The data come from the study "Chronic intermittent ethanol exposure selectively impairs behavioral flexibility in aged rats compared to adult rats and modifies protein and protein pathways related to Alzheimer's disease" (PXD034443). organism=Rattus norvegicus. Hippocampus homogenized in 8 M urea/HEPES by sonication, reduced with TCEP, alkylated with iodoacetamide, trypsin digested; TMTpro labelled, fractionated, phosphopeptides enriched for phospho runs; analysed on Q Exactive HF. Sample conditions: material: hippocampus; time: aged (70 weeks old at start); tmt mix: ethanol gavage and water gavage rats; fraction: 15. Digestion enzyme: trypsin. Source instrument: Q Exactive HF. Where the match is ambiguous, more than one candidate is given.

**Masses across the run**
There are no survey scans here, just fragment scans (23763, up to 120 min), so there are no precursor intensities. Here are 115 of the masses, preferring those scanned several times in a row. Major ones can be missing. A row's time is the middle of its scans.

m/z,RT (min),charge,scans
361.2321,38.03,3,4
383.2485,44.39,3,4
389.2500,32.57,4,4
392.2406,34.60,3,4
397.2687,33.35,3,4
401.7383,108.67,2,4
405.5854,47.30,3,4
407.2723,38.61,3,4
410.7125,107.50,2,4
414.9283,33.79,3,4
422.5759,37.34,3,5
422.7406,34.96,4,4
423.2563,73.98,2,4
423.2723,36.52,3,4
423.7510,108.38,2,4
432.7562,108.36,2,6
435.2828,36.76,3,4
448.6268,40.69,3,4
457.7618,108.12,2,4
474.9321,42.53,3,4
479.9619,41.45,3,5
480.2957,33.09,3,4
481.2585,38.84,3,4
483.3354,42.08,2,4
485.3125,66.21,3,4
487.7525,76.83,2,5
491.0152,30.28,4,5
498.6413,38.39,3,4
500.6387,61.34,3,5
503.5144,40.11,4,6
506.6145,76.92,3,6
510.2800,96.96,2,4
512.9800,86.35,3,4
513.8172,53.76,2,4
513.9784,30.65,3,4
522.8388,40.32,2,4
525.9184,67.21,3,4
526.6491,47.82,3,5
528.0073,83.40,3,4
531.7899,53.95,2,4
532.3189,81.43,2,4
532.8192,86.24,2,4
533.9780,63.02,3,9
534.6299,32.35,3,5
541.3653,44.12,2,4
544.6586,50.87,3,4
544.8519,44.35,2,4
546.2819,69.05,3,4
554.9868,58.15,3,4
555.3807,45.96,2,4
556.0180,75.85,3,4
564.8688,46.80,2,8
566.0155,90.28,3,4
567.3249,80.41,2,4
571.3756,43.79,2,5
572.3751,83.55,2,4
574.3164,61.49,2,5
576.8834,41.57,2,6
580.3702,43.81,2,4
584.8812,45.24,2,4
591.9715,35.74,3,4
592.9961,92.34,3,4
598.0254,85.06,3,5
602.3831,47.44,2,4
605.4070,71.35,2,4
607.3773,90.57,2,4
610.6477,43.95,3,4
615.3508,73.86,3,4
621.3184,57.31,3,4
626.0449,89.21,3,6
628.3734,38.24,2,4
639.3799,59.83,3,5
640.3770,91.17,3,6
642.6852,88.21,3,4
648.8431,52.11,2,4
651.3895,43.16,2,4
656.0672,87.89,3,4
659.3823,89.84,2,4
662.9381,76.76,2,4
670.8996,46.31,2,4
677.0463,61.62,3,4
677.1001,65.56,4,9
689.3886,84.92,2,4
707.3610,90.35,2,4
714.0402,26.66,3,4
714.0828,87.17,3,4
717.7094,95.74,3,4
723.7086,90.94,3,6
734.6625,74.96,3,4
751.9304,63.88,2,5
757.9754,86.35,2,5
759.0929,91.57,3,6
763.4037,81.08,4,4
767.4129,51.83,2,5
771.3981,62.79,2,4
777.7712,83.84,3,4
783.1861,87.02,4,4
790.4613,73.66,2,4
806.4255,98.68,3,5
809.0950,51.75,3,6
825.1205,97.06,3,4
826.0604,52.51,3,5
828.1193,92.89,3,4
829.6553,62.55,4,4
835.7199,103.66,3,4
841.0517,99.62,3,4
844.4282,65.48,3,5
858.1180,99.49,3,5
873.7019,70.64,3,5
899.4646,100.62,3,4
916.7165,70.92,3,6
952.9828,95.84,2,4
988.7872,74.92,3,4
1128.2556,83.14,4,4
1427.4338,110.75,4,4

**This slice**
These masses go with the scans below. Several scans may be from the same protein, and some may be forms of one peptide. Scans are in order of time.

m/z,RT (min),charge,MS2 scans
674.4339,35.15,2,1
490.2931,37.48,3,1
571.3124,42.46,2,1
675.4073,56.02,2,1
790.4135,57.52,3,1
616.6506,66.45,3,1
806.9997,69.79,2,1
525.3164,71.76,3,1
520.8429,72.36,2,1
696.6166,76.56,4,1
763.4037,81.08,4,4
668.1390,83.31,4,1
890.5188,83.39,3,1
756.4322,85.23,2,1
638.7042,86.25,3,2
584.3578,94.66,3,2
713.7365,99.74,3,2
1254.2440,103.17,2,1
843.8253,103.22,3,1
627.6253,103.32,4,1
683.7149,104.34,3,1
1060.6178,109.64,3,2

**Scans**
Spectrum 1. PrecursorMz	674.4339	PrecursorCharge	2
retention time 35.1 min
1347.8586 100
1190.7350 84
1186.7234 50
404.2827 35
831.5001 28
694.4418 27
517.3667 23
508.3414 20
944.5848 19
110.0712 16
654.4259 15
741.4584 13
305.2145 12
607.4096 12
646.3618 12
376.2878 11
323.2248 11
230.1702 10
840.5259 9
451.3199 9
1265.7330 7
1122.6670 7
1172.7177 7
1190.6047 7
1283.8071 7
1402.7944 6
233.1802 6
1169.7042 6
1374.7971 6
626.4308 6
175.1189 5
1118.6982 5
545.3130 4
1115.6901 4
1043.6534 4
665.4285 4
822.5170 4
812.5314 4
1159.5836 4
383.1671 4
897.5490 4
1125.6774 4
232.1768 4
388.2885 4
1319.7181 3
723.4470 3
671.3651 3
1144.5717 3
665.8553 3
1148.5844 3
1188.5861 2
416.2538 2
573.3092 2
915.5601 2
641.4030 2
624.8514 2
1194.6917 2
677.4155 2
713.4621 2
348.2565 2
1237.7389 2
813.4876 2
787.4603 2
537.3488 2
Leading candidate: [TMTpro]-VIHSVGK[TMTpro], secure, 99%
Source protein: Ataxin-10 (Atxn10, Q9ER24)
Marked peaks: 110.0712 -> Imm-H, 305.2145 -> whole tag, 376.2878 -> a(1), 404.2827 -> b(1), 416.2538 -> y(5)++, 451.3199 -> y(1), 508.3414 -> y(2), 517.3667 -> b(2), 607.4096 -> y(3), 626.4308 -> a(3), 654.4259 -> b(3), 665.4285 -> parent-H2O++, 677.4155 -> y(4)-NH3, 694.4418 -> y(4), 713.4621 -> a(4), 723.4470 -> b(4)-H2O, 741.4584 -> b(4), 812.5314 -> a(5), 813.4876 -> y(5)-H2O, 822.5170 -> b(5)-H2O, 831.5001 -> y(5), 840.5259 -> b(5), 897.5490 -> b(6), 944.5848 -> y(6), 1347.8586 -> parent

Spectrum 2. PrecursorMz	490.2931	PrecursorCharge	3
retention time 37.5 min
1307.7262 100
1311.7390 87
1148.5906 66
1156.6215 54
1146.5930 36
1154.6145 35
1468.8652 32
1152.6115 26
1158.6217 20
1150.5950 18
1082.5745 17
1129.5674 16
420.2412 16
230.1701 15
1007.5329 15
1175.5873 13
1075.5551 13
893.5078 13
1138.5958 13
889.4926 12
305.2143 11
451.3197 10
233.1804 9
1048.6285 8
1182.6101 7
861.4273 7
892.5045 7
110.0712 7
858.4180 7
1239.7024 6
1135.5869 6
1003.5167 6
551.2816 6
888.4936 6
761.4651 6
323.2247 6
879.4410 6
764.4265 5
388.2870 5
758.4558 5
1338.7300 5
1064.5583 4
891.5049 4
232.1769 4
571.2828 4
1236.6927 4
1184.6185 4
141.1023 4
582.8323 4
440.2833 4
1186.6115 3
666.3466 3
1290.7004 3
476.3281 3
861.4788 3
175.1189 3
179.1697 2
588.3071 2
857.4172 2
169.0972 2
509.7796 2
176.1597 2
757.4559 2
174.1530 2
Leading candidate: unassigned

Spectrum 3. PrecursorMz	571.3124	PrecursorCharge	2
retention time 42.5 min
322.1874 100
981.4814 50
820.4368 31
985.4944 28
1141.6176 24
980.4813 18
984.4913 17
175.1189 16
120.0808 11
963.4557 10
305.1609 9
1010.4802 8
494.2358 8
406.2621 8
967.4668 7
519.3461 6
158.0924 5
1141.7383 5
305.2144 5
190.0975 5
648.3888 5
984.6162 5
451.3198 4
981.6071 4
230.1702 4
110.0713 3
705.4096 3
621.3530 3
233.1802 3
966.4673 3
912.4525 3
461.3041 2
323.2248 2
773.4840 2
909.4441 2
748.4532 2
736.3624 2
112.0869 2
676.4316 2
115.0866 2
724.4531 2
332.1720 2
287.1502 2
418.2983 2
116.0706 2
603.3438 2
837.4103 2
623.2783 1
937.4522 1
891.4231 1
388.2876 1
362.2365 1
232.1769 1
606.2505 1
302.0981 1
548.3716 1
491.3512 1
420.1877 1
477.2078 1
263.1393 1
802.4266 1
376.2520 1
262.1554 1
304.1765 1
Leading candidate: [TMTpro]-TIEGDFR, secure, 99%
Source protein: Aggrecan core protein (Acan, P07897)
Marked peaks: 112.0869 -> Imm-R-NH3, 120.0808 -> Imm-F, 158.0924 -> y(1)-NH3, 175.1189 -> y(1), 302.0981 -> internal EGD, 304.1765 -> y(2)-H2O, 305.1609 -> y(2)-NH3, 305.2144 -> whole tag, 322.1874 -> y(2), 406.2621 -> b(1), 420.1877 -> y(3)-NH3, 477.2078 -> y(4)-NH3, 491.3512 -> a(2), 494.2358 -> y(4), 519.3461 -> b(2), 606.2505 -> y(5)-NH3, 623.2783 -> y(5), 648.3888 -> b(3), 705.4096 -> b(4), 736.3624 -> y(6), 802.4266 -> b(5)-H2O, 820.4368 -> b(5), 1141.6176 -> parent

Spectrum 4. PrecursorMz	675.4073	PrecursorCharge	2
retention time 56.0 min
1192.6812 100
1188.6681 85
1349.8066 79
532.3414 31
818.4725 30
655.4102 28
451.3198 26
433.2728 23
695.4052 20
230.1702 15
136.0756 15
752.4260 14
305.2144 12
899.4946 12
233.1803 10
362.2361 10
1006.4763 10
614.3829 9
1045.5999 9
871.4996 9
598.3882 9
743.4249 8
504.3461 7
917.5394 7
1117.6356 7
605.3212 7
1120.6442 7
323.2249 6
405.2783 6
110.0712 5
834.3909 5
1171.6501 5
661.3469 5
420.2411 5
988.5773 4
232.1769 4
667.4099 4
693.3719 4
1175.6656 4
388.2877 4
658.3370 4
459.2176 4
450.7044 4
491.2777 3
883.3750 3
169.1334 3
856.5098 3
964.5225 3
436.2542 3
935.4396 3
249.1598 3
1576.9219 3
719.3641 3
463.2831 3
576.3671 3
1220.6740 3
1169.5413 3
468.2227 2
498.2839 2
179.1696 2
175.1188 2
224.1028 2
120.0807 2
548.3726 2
Leading candidate: [TMTpro]-GAVYGFK[TMTpro], secure, 99%
Source protein: Formin-like 2 (Fmnl2, A0ABK0LBX3)
Marked peaks: 120.0807 -> Imm-F, 136.0756 -> Imm-Y, 305.2144 -> whole tag, 362.2361 -> b(1), 405.2783 -> a(2), 433.2728 -> b(2), 451.3198 -> y(1), 504.3461 -> a(3), 532.3414 -> b(3), 598.3882 -> y(2), 655.4102 -> y(3), 667.4099 -> a(4), 695.4052 -> b(4), 752.4260 -> b(5), 818.4725 -> y(4), 871.4996 -> a(6), 899.4946 -> b(6), 917.5394 -> y(5), 988.5773 -> y(6), 1349.8066 -> parent

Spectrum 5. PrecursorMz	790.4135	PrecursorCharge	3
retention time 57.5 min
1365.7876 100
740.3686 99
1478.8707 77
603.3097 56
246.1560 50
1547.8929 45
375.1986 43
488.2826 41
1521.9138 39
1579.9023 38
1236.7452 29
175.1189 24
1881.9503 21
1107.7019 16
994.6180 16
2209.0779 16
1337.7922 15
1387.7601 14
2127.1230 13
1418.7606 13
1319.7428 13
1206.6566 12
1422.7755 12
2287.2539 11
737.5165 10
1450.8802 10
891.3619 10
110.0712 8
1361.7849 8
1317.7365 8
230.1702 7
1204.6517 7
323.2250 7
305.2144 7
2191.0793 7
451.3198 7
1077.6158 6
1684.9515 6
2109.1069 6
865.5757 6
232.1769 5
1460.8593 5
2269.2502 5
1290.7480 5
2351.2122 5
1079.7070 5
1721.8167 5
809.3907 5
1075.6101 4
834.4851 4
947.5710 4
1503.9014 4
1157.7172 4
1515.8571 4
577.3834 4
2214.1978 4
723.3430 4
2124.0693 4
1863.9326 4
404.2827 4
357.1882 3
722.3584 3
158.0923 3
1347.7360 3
Leading candidate: [TMTpro]-K[TMTpro]QELEEIC[Trioxidation]HDLEAR, probable, 90%
Source protein: Myosin-9 (Myh9, Q62812)
Marked peaks: 110.0712 -> Imm-H, 158.0923 -> y(1)-NH3, 175.1189 -> y(1), 246.1560 -> y(2), 305.2144 -> whole tag, 357.1882 -> y(3)-H2O, 375.1986 -> y(3), 488.2826 -> y(4), 603.3097 -> y(5), 722.3584 -> y(6)-H2O, 723.3430 -> y(6)-NH3, 737.5165 -> b(1), 740.3686 -> y(6), 865.5757 -> b(2), 891.3619 -> y(7), 994.6180 -> b(3), 1079.7070 -> a(4), 1107.7019 -> b(4), 1236.7452 -> b(5), 1337.7922 -> a(6), 1365.7876 -> b(6), 1450.8802 -> a(7), 1460.8593 -> b(7)-H2O, 1478.8707 -> b(7), 1863.9326 -> b(10)-H2O, 1881.9503 -> b(10), 2124.0693 -> b(12)

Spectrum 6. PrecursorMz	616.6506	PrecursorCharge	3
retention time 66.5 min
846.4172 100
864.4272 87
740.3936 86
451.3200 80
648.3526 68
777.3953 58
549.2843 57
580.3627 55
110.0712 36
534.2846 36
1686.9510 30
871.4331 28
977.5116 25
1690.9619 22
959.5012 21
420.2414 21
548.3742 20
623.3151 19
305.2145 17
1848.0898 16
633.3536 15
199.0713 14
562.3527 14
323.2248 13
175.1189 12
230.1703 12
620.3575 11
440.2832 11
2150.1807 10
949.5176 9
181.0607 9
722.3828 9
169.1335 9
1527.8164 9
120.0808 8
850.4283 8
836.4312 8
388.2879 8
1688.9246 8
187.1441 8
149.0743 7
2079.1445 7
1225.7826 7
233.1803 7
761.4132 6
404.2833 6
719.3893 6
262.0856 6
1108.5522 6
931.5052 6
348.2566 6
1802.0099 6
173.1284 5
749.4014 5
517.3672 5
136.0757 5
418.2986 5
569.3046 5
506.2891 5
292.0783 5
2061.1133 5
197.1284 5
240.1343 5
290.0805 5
Leading candidate: [TMTpro]-DEVESLMC[Carbamidomethyl]EK[TMTpro], secure, 99%
Source protein: Serine/threonine-protein kinase N1 (Pkn1, Q63433)
Marked peaks: 262.0856 -> internal C[Carbamidomethyl]E-CO, 290.0805 -> internal C[Carbamidomethyl]E, 292.0783 -> internal MC[Carbamidomethyl], 305.2145 -> whole tag, 420.2414 -> b(1), 451.3200 -> y(1), 549.2843 -> b(2), 562.3527 -> y(2)-H2O, 580.3627 -> y(2), 620.3575 -> a(3), 648.3526 -> b(3), 722.3828 -> y(3)-H2O, 740.3936 -> y(3), 749.4014 -> a(4), 777.3953 -> b(4), 836.4312 -> a(5), 846.4172 -> b(5)-H2O, 864.4272 -> b(5), 871.4331 -> y(4), 949.5176 -> a(6), 959.5012 -> b(6)-H2O, 977.5116 -> b(6), 1108.5522 -> b(7)

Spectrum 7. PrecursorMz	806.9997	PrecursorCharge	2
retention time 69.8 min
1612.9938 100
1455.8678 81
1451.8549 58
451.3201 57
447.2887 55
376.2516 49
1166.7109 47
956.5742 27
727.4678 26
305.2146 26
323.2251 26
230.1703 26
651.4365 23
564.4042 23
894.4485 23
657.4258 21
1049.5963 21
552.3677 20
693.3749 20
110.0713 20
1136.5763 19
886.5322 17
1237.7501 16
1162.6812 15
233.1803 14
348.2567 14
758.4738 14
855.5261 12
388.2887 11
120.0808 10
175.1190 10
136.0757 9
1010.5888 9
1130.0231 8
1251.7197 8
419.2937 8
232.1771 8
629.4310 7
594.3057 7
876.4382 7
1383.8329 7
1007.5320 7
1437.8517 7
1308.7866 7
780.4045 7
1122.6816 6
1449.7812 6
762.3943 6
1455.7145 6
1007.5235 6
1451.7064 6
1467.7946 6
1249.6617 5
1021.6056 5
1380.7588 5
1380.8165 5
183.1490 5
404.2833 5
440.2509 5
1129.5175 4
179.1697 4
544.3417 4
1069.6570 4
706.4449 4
Leading candidate: [TMTpro]-AAPITQYLK[TMTpro], secure, 99%
Source protein: Afamin (Afm, P36953)
Marked peaks: 136.0757 -> Imm-Y, 305.2146 -> whole tag, 348.2567 -> a(1), 376.2516 -> b(1), 419.2937 -> a(2), 440.2509 -> internal PITQ, 447.2887 -> b(2), 451.3201 -> y(1), 544.3417 -> b(3), 564.4042 -> y(2), 629.4310 -> a(4), 657.4258 -> b(4), 727.4678 -> y(3), 758.4738 -> b(5), 855.5261 -> y(4), 886.5322 -> b(6), 956.5742 -> y(5), 1021.6056 -> a(7), 1049.5963 -> b(7), 1069.6570 -> y(6), 1162.6812 -> b(8), 1166.7109 -> y(7), 1237.7501 -> y(8), 1612.9938 -> parent

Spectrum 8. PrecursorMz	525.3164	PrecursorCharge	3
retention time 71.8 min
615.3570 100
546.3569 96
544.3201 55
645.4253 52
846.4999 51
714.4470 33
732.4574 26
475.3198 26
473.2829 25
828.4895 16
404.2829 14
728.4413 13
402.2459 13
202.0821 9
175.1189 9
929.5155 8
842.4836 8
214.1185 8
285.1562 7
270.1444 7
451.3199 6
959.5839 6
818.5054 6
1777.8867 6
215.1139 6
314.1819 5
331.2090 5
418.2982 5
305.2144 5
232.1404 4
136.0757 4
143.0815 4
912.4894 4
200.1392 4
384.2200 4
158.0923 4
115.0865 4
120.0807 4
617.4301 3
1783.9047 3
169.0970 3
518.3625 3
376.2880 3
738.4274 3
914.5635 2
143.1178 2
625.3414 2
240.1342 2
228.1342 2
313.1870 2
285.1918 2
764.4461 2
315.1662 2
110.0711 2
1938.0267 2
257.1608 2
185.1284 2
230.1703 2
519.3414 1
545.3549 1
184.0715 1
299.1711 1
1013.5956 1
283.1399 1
Leading candidate: [TMTpro]-VAAVSNIAAAAVGR, secure, 99%
Source protein: Pyridoxal-dependent decarboxylase domain-containing protein 1 (Pdxdc1, A0A1W2Q6L1)
Marked peaks: 115.0865 -> internal AA-CO, 143.0815 -> internal AA, 158.0923 -> y(1)-NH3, 175.1189 -> y(1), 184.0715 -> internal SN-H2O, 185.1284 -> internal IA, 200.1392 -> internal NI-CO, 202.0821 -> internal SN, 214.1185 -> internal AAA, 215.1139 -> y(2)-NH3, 228.1342 -> internal NI, 232.1404 -> y(2), 285.1562 -> internal AAAA, 299.1711 -> internal NIA, 305.2144 -> whole tag, 313.1870 -> internal AAAV, 314.1819 -> y(3)-NH3, 315.1662 -> internal SNI, 331.2090 -> y(3), 376.2880 -> a(1), 402.2459 -> y(4), 404.2829 -> b(1), 473.2829 -> y(5), 475.3198 -> b(2), 518.3625 -> a(3), 544.3201 -> y(6), 546.3569 -> b(3), 615.3570 -> y(7), 617.4301 -> a(4), 645.4253 -> b(4), 714.4470 -> b(5)-H2O, 728.4413 -> y(8), 732.4574 -> b(5), 818.5054 -> a(6), 828.4895 -> b(6)-H2O, 842.4836 -> y(9), 846.4999 -> b(6), 912.4894 -> y(10)-NH3, 929.5155 -> y(10), 959.5839 -> b(7), 1013.5956 -> b(8)-NH3

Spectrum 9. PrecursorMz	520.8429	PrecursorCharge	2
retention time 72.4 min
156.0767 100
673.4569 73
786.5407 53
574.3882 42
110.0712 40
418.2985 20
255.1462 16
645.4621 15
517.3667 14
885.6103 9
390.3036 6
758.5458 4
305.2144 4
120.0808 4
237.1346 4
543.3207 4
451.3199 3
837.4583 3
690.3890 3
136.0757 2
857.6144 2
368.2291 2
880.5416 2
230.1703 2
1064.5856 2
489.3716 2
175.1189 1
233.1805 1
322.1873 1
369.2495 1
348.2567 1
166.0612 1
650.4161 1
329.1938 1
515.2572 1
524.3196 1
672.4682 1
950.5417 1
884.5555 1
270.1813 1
Leading candidate: [TMTpro]-LVGVLVH, uncertain, 50% or [TMTpro]-LVGVIVH, uncertain, 50%
Leucine and isoleucine cannot be told apart here.
Source protein: ubiquitinyl hydrolase 1 (Usp24, A0A8I6A2B7)
Marked peaks for the first candidate: 110.0712 -> Imm-H, 156.0767 -> y(1), 237.1346 -> y(2)-H2O, 255.1462 -> y(2), 270.1813 -> internal GVL, 305.2144 -> whole tag, 368.2291 -> y(3), 369.2495 -> internal VGVL, 390.3036 -> a(1), 418.2985 -> b(1), 489.3716 -> a(2), 517.3667 -> b(2), 524.3196 -> y(5), 574.3882 -> b(3), 645.4621 -> a(4), 673.4569 -> b(4), 758.5458 -> a(5), 786.5407 -> b(5), 857.6144 -> a(6), 885.6103 -> b(6)

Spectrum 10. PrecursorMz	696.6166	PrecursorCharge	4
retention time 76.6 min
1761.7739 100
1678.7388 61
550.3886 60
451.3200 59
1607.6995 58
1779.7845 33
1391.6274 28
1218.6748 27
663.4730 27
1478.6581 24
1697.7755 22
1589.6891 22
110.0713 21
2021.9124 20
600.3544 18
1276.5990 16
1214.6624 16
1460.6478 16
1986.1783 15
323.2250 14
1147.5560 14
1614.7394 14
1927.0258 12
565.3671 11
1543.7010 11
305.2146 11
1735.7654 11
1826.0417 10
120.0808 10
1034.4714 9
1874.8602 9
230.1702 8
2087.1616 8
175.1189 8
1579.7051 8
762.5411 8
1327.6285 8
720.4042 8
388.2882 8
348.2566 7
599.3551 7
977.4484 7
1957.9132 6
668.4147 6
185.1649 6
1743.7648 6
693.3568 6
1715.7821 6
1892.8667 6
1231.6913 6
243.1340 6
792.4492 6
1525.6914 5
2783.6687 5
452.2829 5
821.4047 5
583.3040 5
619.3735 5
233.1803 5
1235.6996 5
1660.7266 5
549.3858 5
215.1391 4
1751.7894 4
Leading candidate: [TMTpro]-C[Carbamidomethyl]EVM[Oxidation]HGIEDSEATLEVIVK[TMTpro], secure, 99%
Source protein: Aggrecan core protein (Acan, P07897)
Marked peaks: 110.0713 -> Imm-H, 215.1391 -> internal TL, 243.1340 -> internal IE, 305.2146 -> whole tag, 451.3200 -> y(1), 550.3886 -> y(2), 663.4730 -> y(3), 693.3568 -> b(3), 762.5411 -> y(4), 977.4484 -> b(5), 1034.4714 -> b(6), 1147.5560 -> b(7), 1276.5990 -> b(8), 1327.6285 -> b(9)-CH4SO, 1391.6274 -> b(9), 1460.6478 -> b(10)-H2O, 1478.6581 -> b(10), 1543.7010 -> b(11)-CH4SO, 1579.7051 -> a(11), 1589.6891 -> b(11)-H2O, 1607.6995 -> b(11), 1614.7394 -> b(12)-CH4SO, 1660.7266 -> b(12)-H2O, 1678.7388 -> b(12), 1715.7821 -> b(13)-CH4SO, 1751.7894 -> a(13), 1761.7739 -> b(13)-H2O, 1779.7845 -> b(13), 1874.8602 -> b(14)-H2O, 1892.8667 -> b(14), 1927.0258 -> y(15)-NH3, 1957.9132 -> b(15)-CH4SO, 2021.9124 -> b(15)

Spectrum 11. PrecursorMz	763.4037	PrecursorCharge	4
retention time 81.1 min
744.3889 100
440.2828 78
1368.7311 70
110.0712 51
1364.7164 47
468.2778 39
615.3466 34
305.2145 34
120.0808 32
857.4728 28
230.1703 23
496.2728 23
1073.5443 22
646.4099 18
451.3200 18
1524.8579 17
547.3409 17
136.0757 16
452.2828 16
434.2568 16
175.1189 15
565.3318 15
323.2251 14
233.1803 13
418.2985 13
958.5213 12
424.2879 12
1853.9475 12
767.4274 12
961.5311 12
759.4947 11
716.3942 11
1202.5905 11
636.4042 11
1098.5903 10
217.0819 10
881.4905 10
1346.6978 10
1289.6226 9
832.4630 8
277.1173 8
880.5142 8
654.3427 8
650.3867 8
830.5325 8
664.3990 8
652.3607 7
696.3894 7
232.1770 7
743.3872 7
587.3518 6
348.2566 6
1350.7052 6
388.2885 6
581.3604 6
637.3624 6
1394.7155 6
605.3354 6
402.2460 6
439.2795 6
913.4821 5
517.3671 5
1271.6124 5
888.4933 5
Leading candidate: no peptide assigned

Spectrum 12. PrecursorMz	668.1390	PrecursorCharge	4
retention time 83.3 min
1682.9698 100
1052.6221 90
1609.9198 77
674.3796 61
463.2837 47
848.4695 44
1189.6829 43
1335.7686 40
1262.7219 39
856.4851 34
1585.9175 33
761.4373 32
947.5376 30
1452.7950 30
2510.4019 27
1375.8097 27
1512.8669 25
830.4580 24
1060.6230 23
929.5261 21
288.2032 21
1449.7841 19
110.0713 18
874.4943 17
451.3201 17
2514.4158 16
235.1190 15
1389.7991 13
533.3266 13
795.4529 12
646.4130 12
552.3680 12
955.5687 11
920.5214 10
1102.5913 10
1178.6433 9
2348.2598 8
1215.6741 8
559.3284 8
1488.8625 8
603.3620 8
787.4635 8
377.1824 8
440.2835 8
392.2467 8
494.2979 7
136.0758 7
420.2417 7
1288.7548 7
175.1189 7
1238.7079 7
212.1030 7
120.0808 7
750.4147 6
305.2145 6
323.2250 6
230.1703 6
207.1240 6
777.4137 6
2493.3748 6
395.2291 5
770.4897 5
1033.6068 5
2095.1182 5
Leading candidate: [TMTpro]-SAPNISLPPVTVHPGQALQLGLR, secure, 99%
Source protein: NHL repeat containing 2 (Nhlrc2, A0ABK0M4I3)
Marked peaks: 110.0713 -> Imm-H, 175.1189 -> y(1), 207.1240 -> internal HP-CO, 212.1030 -> internal PN, 235.1190 -> internal HP, 288.2032 -> y(2), 305.2145 -> whole tag, 392.2467 -> b(1), 395.2291 -> internal SLPP, 463.2837 -> b(2), 494.2979 -> internal PPVTV, 674.3796 -> b(4), 770.4897 -> y(7), 787.4635 -> b(5), 856.4851 -> b(6)-H2O, 874.4943 -> b(6), 955.5687 -> y(9), 1052.6221 -> y(10), 1189.6829 -> y(11), 1288.7548 -> y(12), 1389.7991 -> y(13), 1488.8625 -> y(14), 1585.9175 -> y(15), 1682.9698 -> y(16)

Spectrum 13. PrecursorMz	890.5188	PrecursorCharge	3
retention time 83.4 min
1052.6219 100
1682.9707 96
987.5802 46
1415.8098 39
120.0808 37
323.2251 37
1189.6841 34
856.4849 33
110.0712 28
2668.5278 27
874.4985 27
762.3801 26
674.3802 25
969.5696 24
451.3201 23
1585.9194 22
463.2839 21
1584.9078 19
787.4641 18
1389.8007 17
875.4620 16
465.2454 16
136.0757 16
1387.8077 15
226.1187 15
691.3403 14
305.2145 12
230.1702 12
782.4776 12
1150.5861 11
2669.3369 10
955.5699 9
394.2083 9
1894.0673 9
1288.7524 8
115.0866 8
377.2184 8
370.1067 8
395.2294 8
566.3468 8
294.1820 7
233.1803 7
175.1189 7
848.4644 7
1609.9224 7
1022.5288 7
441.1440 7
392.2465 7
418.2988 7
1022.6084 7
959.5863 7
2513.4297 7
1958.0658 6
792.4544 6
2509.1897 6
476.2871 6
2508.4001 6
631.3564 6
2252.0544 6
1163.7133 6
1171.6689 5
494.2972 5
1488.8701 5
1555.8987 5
The same neutral mass as scan 12, in a different charge state and at about the same time. Shared peaks include that scan's y(9), y(10), y(11), y(12), y(13), y(14), y(15) and y(16).
Leading candidate: [TMTpro]-SAPNISLPPVTVHPGQALQLGLR, secure, 99%
Source protein: NHL repeat containing 2 (Nhlrc2, A0ABK0M4I3)
Marked peaks: 110.0712 -> Imm-H, 175.1189 -> y(1), 294.1820 -> internal PPV, 305.2145 -> whole tag, 392.2465 -> b(1), 395.2294 -> internal SLPP, 463.2839 -> b(2), 494.2972 -> internal PPVTV, 631.3564 -> internal PPVTVH, 674.3802 -> b(4), 787.4641 -> b(5), 856.4849 -> b(6)-H2O, 874.4985 -> b(6), 955.5699 -> y(9), 959.5863 -> a(7), 969.5696 -> b(7)-H2O, 987.5802 -> b(7), 1052.6219 -> y(10), 1189.6841 -> y(11), 1288.7524 -> y(12), 1389.8007 -> y(13), 1488.8701 -> y(14), 1585.9194 -> y(15), 1682.9707 -> y(16)

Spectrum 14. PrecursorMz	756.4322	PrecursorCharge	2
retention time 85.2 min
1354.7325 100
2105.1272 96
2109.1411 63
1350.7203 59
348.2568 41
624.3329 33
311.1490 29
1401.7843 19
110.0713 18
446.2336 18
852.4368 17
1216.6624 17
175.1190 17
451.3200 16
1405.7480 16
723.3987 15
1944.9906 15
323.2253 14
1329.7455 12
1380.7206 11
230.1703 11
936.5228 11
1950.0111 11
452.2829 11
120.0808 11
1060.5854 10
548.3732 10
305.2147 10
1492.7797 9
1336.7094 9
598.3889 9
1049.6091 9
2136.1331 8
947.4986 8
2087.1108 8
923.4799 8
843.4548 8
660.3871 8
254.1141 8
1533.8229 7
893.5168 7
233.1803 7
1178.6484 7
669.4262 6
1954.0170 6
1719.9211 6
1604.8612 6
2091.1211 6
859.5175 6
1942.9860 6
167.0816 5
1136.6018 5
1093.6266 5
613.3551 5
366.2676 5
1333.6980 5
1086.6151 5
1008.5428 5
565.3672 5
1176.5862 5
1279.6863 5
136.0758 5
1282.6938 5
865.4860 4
Leading candidate: [TMTpro]-FLSAEAIGIMR, probable, 90%
Source protein: Serine/threonine-protein kinase N1 (Pkn1, Q63433)
Marked peaks: 120.0808 -> Imm-F, 175.1190 -> y(1), 305.2147 -> whole tag, 452.2829 -> b(1), 565.3672 -> b(2), 660.3871 -> y(6), 947.4986 -> y(9), 1060.5854 -> y(10), 1093.6266 -> b(8)

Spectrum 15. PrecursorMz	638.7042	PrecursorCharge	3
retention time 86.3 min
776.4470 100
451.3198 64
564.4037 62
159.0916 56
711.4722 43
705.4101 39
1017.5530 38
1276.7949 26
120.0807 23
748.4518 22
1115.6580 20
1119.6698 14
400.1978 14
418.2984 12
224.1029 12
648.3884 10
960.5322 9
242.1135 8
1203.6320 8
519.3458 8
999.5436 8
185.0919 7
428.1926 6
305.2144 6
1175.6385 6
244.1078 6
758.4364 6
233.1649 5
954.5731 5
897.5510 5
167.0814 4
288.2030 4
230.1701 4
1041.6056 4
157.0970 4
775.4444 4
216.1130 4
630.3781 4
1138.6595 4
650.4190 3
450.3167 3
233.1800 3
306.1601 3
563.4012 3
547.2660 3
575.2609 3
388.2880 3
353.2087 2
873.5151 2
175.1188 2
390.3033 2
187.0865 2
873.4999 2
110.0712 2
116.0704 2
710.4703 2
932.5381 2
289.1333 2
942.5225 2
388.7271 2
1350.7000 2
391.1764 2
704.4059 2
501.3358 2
Leading candidate: [TMTpro]-LTEGAPSGWFLK[TMTpro], secure, 99%
Source protein: NHL repeat containing 2 (Nhlrc2, A0ABK0M4I3)
Marked peaks: 120.0807 -> Imm-F, 157.0970 -> internal PS-CO, 159.0916 -> Imm-W, 167.0814 -> internal PS-H2O, 185.0919 -> internal PS, 216.1130 -> internal GW-CO, 224.1029 -> internal PSG-H2O, 242.1135 -> internal PSG, 244.1078 -> internal GW, 305.2144 -> whole tag, 390.3033 -> a(1), 391.1764 -> internal GWF, 418.2984 -> b(1), 428.1926 -> internal PSGW, 451.3198 -> y(1), 501.3358 -> b(2)-H2O, 519.3458 -> b(2), 564.4037 -> y(2), 575.2609 -> internal PSGWF, 630.3781 -> b(3)-H2O, 648.3884 -> b(3), 705.4101 -> b(4), 711.4722 -> y(3), 748.4518 -> a(5), 758.4364 -> b(5)-H2O, 776.4470 -> b(5), 873.4999 -> b(6), 897.5510 -> y(4), 932.5381 -> a(7), 942.5225 -> b(7)-H2O, 954.5731 -> y(5), 960.5322 -> b(7), 999.5436 -> b(8)-H2O, 1017.5530 -> b(8), 1041.6056 -> y(6), 1138.6595 -> y(7), 1175.6385 -> a(9), 1203.6320 -> b(9), 1350.7000 -> b(10)

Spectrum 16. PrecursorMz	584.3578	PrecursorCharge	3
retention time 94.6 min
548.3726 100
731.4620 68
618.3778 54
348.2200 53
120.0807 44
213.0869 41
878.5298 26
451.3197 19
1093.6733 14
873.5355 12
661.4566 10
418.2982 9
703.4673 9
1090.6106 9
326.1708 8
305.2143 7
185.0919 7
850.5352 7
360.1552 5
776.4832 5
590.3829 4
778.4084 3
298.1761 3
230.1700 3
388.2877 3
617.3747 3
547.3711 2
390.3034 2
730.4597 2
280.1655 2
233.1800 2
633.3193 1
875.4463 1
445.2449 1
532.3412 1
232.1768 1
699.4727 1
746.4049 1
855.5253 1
Leading candidate: [TMTpro]-LEALFPDLPK[TMTpro], secure, 99%
Source protein: Exopolyphosphatase PRUNE1 (Prune1, Q6AYG3)
Marked peaks: 120.0807 -> Imm-F, 185.0919 -> internal PD-CO, 213.0869 -> internal PD, 305.2143 -> whole tag, 326.1708 -> internal PDL, 360.1552 -> internal FPD, 390.3034 -> a(1), 418.2982 -> b(1), 451.3197 -> y(1), 548.3726 -> y(2), 590.3829 -> a(3), 618.3778 -> b(3), 661.4566 -> y(3), 703.4673 -> a(4), 731.4620 -> b(4), 776.4832 -> y(4), 850.5352 -> a(5), 855.5253 -> y(5)-H2O, 873.5355 -> y(5), 878.5298 -> b(5), 1090.6106 -> b(7)

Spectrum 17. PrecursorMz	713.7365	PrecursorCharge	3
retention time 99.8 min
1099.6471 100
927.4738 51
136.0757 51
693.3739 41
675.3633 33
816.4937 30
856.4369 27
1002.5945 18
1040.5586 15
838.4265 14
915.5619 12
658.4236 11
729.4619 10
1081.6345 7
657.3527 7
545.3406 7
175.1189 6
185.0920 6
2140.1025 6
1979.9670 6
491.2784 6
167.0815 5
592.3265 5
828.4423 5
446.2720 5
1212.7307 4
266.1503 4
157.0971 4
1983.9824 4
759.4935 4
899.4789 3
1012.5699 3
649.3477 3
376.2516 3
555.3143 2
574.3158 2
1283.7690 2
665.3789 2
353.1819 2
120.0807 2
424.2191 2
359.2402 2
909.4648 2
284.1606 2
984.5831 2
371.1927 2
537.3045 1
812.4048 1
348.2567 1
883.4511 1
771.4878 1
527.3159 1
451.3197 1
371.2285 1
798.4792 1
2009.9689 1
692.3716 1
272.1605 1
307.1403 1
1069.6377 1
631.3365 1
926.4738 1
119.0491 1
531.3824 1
Leading candidate: [TMTpro]-ADTTYALPSVSALVSALR, secure, 99%
Source protein: Afamin (Afm, P36953)
Marked peaks: 136.0757 -> Imm-Y, 157.0971 -> internal PS-CO, 167.0815 -> internal PS-H2O, 175.1189 -> y(1), 185.0920 -> internal PS, 266.1503 -> internal PSV-H2O, 272.1605 -> internal SAL, 284.1606 -> internal PSV, 348.2567 -> a(1), 359.2402 -> y(3), 371.1927 -> internal PSVS, 371.2285 -> internal VSAL, 376.2516 -> b(1), 446.2720 -> y(4), 491.2784 -> b(2), 545.3406 -> y(5), 555.3143 -> internal PSVSAL, 574.3158 -> b(3)-H2O, 592.3265 -> b(3), 658.4236 -> y(6), 665.3789 -> a(4), 675.3633 -> b(4)-H2O, 693.3739 -> b(4), 729.4619 -> y(7), 798.4792 -> y(8)-H2O, 816.4937 -> y(8), 828.4423 -> a(5), 838.4265 -> b(5)-H2O, 856.4369 -> b(5), 899.4789 -> a(6), 909.4648 -> b(6)-H2O, 915.5619 -> y(9), 927.4738 -> b(6), 984.5831 -> y(10)-H2O, 1002.5945 -> y(10), 1012.5699 -> a(7), 1040.5586 -> b(7), 1081.6345 -> y(11)-H2O, 1099.6471 -> y(11), 1212.7307 -> y(12), 1283.7690 -> y(13)

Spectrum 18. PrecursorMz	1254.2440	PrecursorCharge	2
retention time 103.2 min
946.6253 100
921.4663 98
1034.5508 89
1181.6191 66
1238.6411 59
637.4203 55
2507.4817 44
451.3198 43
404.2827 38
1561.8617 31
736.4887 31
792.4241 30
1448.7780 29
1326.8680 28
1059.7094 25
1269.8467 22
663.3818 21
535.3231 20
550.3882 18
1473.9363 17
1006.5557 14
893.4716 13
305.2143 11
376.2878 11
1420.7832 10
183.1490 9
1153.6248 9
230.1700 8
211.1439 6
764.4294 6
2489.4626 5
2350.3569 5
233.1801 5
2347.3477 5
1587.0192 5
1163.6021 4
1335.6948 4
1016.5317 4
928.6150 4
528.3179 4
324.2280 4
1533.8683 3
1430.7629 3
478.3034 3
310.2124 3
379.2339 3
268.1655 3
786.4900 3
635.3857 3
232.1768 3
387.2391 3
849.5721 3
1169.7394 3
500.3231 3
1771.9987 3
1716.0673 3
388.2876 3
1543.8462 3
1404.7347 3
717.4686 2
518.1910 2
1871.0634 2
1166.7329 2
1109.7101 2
Leading candidate: [TMTpro]-VMQEEIFGPILPIVSVK[TMTpro], secure, 99%
Source protein: Aldehyde dehydrogenase family 3 member A2 (Aldh3a2, P30839)
Marked peaks: 183.1490 -> internal PI-CO, 211.1439 -> internal PI, 268.1655 -> internal GPI, 305.2143 -> whole tag, 310.2124 -> internal PIV, 324.2280 -> internal PIL, 376.2878 -> a(1), 404.2827 -> b(1), 451.3198 -> y(1), 518.1910 -> internal MQEE, 535.3231 -> b(2), 550.3882 -> y(2), 635.3857 -> a(3), 637.4203 -> y(3), 663.3818 -> b(3), 736.4887 -> y(4), 764.4294 -> a(4), 792.4241 -> b(4), 849.5721 -> y(5), 893.4716 -> a(5), 921.4663 -> b(5), 928.6150 -> y(6)-H2O, 946.6253 -> y(6), 1006.5557 -> a(6), 1016.5317 -> b(6)-H2O, 1034.5508 -> b(6), 1059.7094 -> y(7), 1153.6248 -> a(7), 1163.6021 -> b(7)-H2O, 1181.6191 -> b(7), 1238.6411 -> b(8), 1269.8467 -> y(9), 1326.8680 -> y(10), 1335.6948 -> b(9), 1420.7832 -> a(10), 1430.7629 -> b(10)-H2O, 1448.7780 -> b(10), 1473.9363 -> y(11), 1533.8683 -> a(11), 1543.8462 -> b(11)-H2O, 1561.8617 -> b(11), 1587.0192 -> y(12), 1716.0673 -> y(13), 1771.9987 -> b(13), 1871.0634 -> b(14), 2507.4817 -> parent

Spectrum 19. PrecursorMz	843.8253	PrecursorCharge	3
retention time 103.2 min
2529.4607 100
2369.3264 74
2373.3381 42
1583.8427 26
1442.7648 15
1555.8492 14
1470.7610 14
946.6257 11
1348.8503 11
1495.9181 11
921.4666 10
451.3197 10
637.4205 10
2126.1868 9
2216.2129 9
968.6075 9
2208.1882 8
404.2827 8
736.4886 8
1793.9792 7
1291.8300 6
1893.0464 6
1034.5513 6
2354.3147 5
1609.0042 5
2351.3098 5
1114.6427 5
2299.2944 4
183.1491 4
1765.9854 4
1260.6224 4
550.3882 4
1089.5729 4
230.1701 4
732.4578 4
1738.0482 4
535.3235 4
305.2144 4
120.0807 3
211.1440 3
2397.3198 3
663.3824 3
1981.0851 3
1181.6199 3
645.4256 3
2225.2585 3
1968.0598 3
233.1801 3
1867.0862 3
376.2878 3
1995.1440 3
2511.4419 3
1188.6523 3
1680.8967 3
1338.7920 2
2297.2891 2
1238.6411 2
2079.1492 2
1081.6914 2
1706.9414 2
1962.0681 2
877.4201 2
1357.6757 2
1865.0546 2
Leading candidate: not identified

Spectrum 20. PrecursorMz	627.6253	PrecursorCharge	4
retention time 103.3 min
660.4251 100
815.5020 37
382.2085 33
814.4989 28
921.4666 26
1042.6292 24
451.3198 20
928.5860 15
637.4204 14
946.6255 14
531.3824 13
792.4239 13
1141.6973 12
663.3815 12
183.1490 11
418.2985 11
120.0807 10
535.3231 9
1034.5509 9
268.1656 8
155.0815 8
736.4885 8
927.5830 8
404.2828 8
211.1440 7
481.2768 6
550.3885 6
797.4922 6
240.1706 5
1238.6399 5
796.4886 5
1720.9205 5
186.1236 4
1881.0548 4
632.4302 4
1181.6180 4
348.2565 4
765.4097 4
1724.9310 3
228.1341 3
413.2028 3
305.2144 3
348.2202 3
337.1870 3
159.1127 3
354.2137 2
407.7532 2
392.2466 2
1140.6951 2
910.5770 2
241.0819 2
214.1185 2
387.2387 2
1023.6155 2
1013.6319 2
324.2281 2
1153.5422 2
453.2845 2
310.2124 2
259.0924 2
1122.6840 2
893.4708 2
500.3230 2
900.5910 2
The same neutral mass as scan 18, at another charge and at about the same time. Recurring here: scan 18's b(6), b(7), b(8), y(1), y(2), y(3), y(4) and y(6).
Leading candidate: [TMTpro]-VMQEEIFGPILPIVSVK[TMTpro], secure, 99%
Source protein: Aldehyde dehydrogenase family 3 member A2 (Aldh3a2, P30839)
Marked peaks: 120.0807 -> Imm-F, 268.1656 -> internal GPI, 305.2144 -> whole tag, 310.2124 -> y(3)-H2O++, 324.2281 -> internal PIL, 404.2828 -> b(1), 451.3198 -> y(1), 535.3231 -> b(2), 550.3885 -> y(2), 637.4204 -> y(3), 663.3815 -> b(3), 736.4885 -> y(4), 792.4239 -> b(4), 893.4708 -> a(5), 921.4666 -> b(5), 946.6255 -> y(6), 1034.5509 -> b(6), 1181.6180 -> b(7), 1238.6399 -> b(8)

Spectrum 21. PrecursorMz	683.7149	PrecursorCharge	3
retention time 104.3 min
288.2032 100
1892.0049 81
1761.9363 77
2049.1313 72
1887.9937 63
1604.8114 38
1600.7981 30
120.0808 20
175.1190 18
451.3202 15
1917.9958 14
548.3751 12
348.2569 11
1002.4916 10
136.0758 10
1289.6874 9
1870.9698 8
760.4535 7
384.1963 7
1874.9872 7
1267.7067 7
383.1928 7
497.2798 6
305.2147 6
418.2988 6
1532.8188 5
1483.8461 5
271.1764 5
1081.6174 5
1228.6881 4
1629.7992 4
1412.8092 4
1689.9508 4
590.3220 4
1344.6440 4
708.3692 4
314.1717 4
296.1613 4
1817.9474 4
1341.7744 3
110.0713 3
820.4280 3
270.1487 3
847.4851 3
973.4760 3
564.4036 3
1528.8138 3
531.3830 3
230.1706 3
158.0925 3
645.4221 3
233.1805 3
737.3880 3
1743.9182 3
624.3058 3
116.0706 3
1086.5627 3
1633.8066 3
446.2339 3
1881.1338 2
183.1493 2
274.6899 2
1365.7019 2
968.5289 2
Leading candidate: no peptide assigned

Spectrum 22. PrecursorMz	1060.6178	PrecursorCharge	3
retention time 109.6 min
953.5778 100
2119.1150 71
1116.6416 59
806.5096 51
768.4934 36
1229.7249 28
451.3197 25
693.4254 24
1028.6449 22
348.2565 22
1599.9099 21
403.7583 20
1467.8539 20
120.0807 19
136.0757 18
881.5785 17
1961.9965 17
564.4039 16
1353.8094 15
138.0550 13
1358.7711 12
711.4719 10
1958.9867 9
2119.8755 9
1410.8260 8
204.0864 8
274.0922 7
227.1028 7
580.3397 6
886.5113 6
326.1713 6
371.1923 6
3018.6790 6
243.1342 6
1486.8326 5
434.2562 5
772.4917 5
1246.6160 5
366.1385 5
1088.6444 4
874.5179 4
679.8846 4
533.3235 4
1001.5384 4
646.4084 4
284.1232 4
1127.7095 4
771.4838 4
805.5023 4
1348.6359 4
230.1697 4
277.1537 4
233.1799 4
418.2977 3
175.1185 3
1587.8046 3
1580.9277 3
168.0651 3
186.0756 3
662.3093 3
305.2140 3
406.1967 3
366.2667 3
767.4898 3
Leading candidate: [TMTpro]-GFALLFYLEQLLGGPEVFLGFLK[TMTpro], secure, 99%
Source protein: Leukotriene A-4 hydrolase (Lta4h, P30349)
Marked peaks: 120.0807 -> Imm-F, 136.0757 -> Imm-Y, 227.1028 -> internal PE, 243.1342 -> internal LE, 277.1537 -> internal YL, 284.1232 -> internal GPE, 305.2140 -> whole tag, 326.1713 -> internal PEV, 371.1923 -> internal LEQ, 406.1967 -> internal YLE, 451.3197 -> y(1), 564.4039 -> y(2), 580.3397 -> b(3), 693.4254 -> b(4), 711.4719 -> y(3), 768.4934 -> y(4), 806.5096 -> b(5), 881.5785 -> y(5), 953.5778 -> b(6), 1028.6449 -> y(6), 1088.6444 -> a(7), 1116.6416 -> b(7), 1127.7095 -> y(7), 1229.7249 -> b(8), 1353.8094 -> y(9), 1358.7711 -> b(9), 1410.8260 -> y(10), 1467.8539 -> y(11), 1486.8326 -> b(10), 1580.9277 -> y(12), 1599.9099 -> b(11)

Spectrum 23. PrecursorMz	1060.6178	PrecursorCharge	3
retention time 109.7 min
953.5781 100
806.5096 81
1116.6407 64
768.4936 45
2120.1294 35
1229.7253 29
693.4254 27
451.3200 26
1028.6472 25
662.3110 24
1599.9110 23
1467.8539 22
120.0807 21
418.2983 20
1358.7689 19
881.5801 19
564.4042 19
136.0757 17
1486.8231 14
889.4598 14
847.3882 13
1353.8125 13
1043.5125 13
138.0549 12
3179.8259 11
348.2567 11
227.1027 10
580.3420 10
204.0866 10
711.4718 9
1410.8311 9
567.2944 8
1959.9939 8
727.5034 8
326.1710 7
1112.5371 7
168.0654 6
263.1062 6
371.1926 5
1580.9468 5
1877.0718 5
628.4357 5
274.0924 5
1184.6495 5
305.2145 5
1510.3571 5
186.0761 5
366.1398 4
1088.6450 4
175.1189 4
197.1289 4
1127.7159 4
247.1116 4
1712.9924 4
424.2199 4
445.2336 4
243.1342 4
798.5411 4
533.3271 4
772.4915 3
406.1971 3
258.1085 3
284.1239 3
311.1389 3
Same precursor as scan 22 and at about the same time. Recurring here: that scan's y(4), y(5), y(6), y(7), y(9), y(10), y(11) and y(12).
Leading candidate: [TMTpro]-GFALLFYLEQLLGGPEVFLGFLK[TMTpro], secure, 99%
Source protein: Leukotriene A-4 hydrolase (Lta4h, P30349)
Marked peaks: 120.0807 -> Imm-F, 136.0757 -> Imm-Y, 227.1027 -> internal PE, 243.1342 -> internal LE, 258.1085 -> internal EQ, 284.1239 -> internal GPE, 305.2145 -> whole tag, 311.1389 -> internal FY, 326.1710 -> internal PEV, 371.1926 -> internal LEQ, 406.1971 -> internal YLE, 424.2199 -> internal LFY, 451.3200 -> y(1), 564.4042 -> y(2), 580.3420 -> b(3), 693.4254 -> b(4), 711.4718 -> y(3), 768.4936 -> y(4), 806.5096 -> b(5), 881.5801 -> y(5), 953.5781 -> b(6), 1028.6472 -> y(6), 1088.6450 -> a(7), 1116.6407 -> b(7), 1127.7159 -> y(7), 1229.7253 -> b(8), 1353.8125 -> y(9), 1358.7689 -> b(9), 1410.8311 -> y(10), 1467.8539 -> y(11), 1486.8231 -> b(10), 1580.9468 -> y(12), 1599.9110 -> b(11), 1712.9924 -> b(12), 3179.8259 -> parent

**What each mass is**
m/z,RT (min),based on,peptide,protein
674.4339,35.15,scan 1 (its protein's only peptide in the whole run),[TMTpro]-VIHSVGK[TMTpro],Atxn10 (rests on one peptide)
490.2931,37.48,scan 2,no label,-
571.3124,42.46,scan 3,[TMTpro]-TIEGDFR,Acan
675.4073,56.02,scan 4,[TMTpro]-GAVYGFK[TMTpro],Fmnl2
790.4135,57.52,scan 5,[TMTpro]-K[TMTpro]QELEEIC[Trioxidation]HDLEAR,Myh9
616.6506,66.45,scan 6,[TMTpro]-DEVESLMC[Carbamidomethyl]EK[TMTpro],Pkn1
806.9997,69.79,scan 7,[TMTpro]-AAPITQYLK[TMTpro],Afm
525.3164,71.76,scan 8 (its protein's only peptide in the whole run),[TMTpro]-VAAVSNIAAAAVGR,Pdxdc1 (rests on one peptide)
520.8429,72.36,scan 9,[TMTpro]-LVGVLVH (I or L uncertain),Usp24
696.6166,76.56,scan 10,[TMTpro]-C[Carbamidomethyl]EVM[Oxidation]HGIEDSEATLEVIVK[TMTpro],Acan
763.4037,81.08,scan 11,no label,-
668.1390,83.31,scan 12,[TMTpro]-SAPNISLPPVTVHPGQALQLGLR,Nhlrc2
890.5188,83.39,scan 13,[TMTpro]-SAPNISLPPVTVHPGQALQLGLR,Nhlrc2
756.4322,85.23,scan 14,[TMTpro]-FLSAEAIGIMR,Pkn1
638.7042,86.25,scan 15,[TMTpro]-LTEGAPSGWFLK[TMTpro],Nhlrc2
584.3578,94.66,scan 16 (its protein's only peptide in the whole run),[TMTpro]-LEALFPDLPK[TMTpro],Prune1 (rests on one peptide)
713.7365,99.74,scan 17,[TMTpro]-ADTTYALPSVSALVSALR,Afm
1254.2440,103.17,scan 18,[TMTpro]-VMQEEIFGPILPIVSVK[TMTpro],Aldh3a2
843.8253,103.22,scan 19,no label,-
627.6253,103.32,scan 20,[TMTpro]-VMQEEIFGPILPIVSVK[TMTpro],Aldh3a2
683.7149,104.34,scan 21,no label,-
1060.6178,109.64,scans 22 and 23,[TMTpro]-GFALLFYLEQLLGGPEVFLGFLK[TMTpro],Lta4h

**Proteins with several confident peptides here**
- Scans 3 and 10: 2 peptides of Aggrecan core protein (Acan, P07897). These scans cover residues 133-151 and 1977-1983 of its 2124 residues.
- Scans 6 and 14: 2 peptides of Serine/threonine-protein kinase N1 (Pkn1, Q63433). These scans cover residues 659-668 and 841-851 of its 946 residues.
- Scans 7 and 17: 2 peptides of Afamin (Afm, P36953). These scans cover residues 206-214 and 515-532 of its 608 residues.
- Scans 12, 13 and 15: 2 peptides of NHL repeat containing 2 (Nhlrc2, A0ABK0M4I3). These scans cover residues 596-618 and 627-638 of its 752 residues.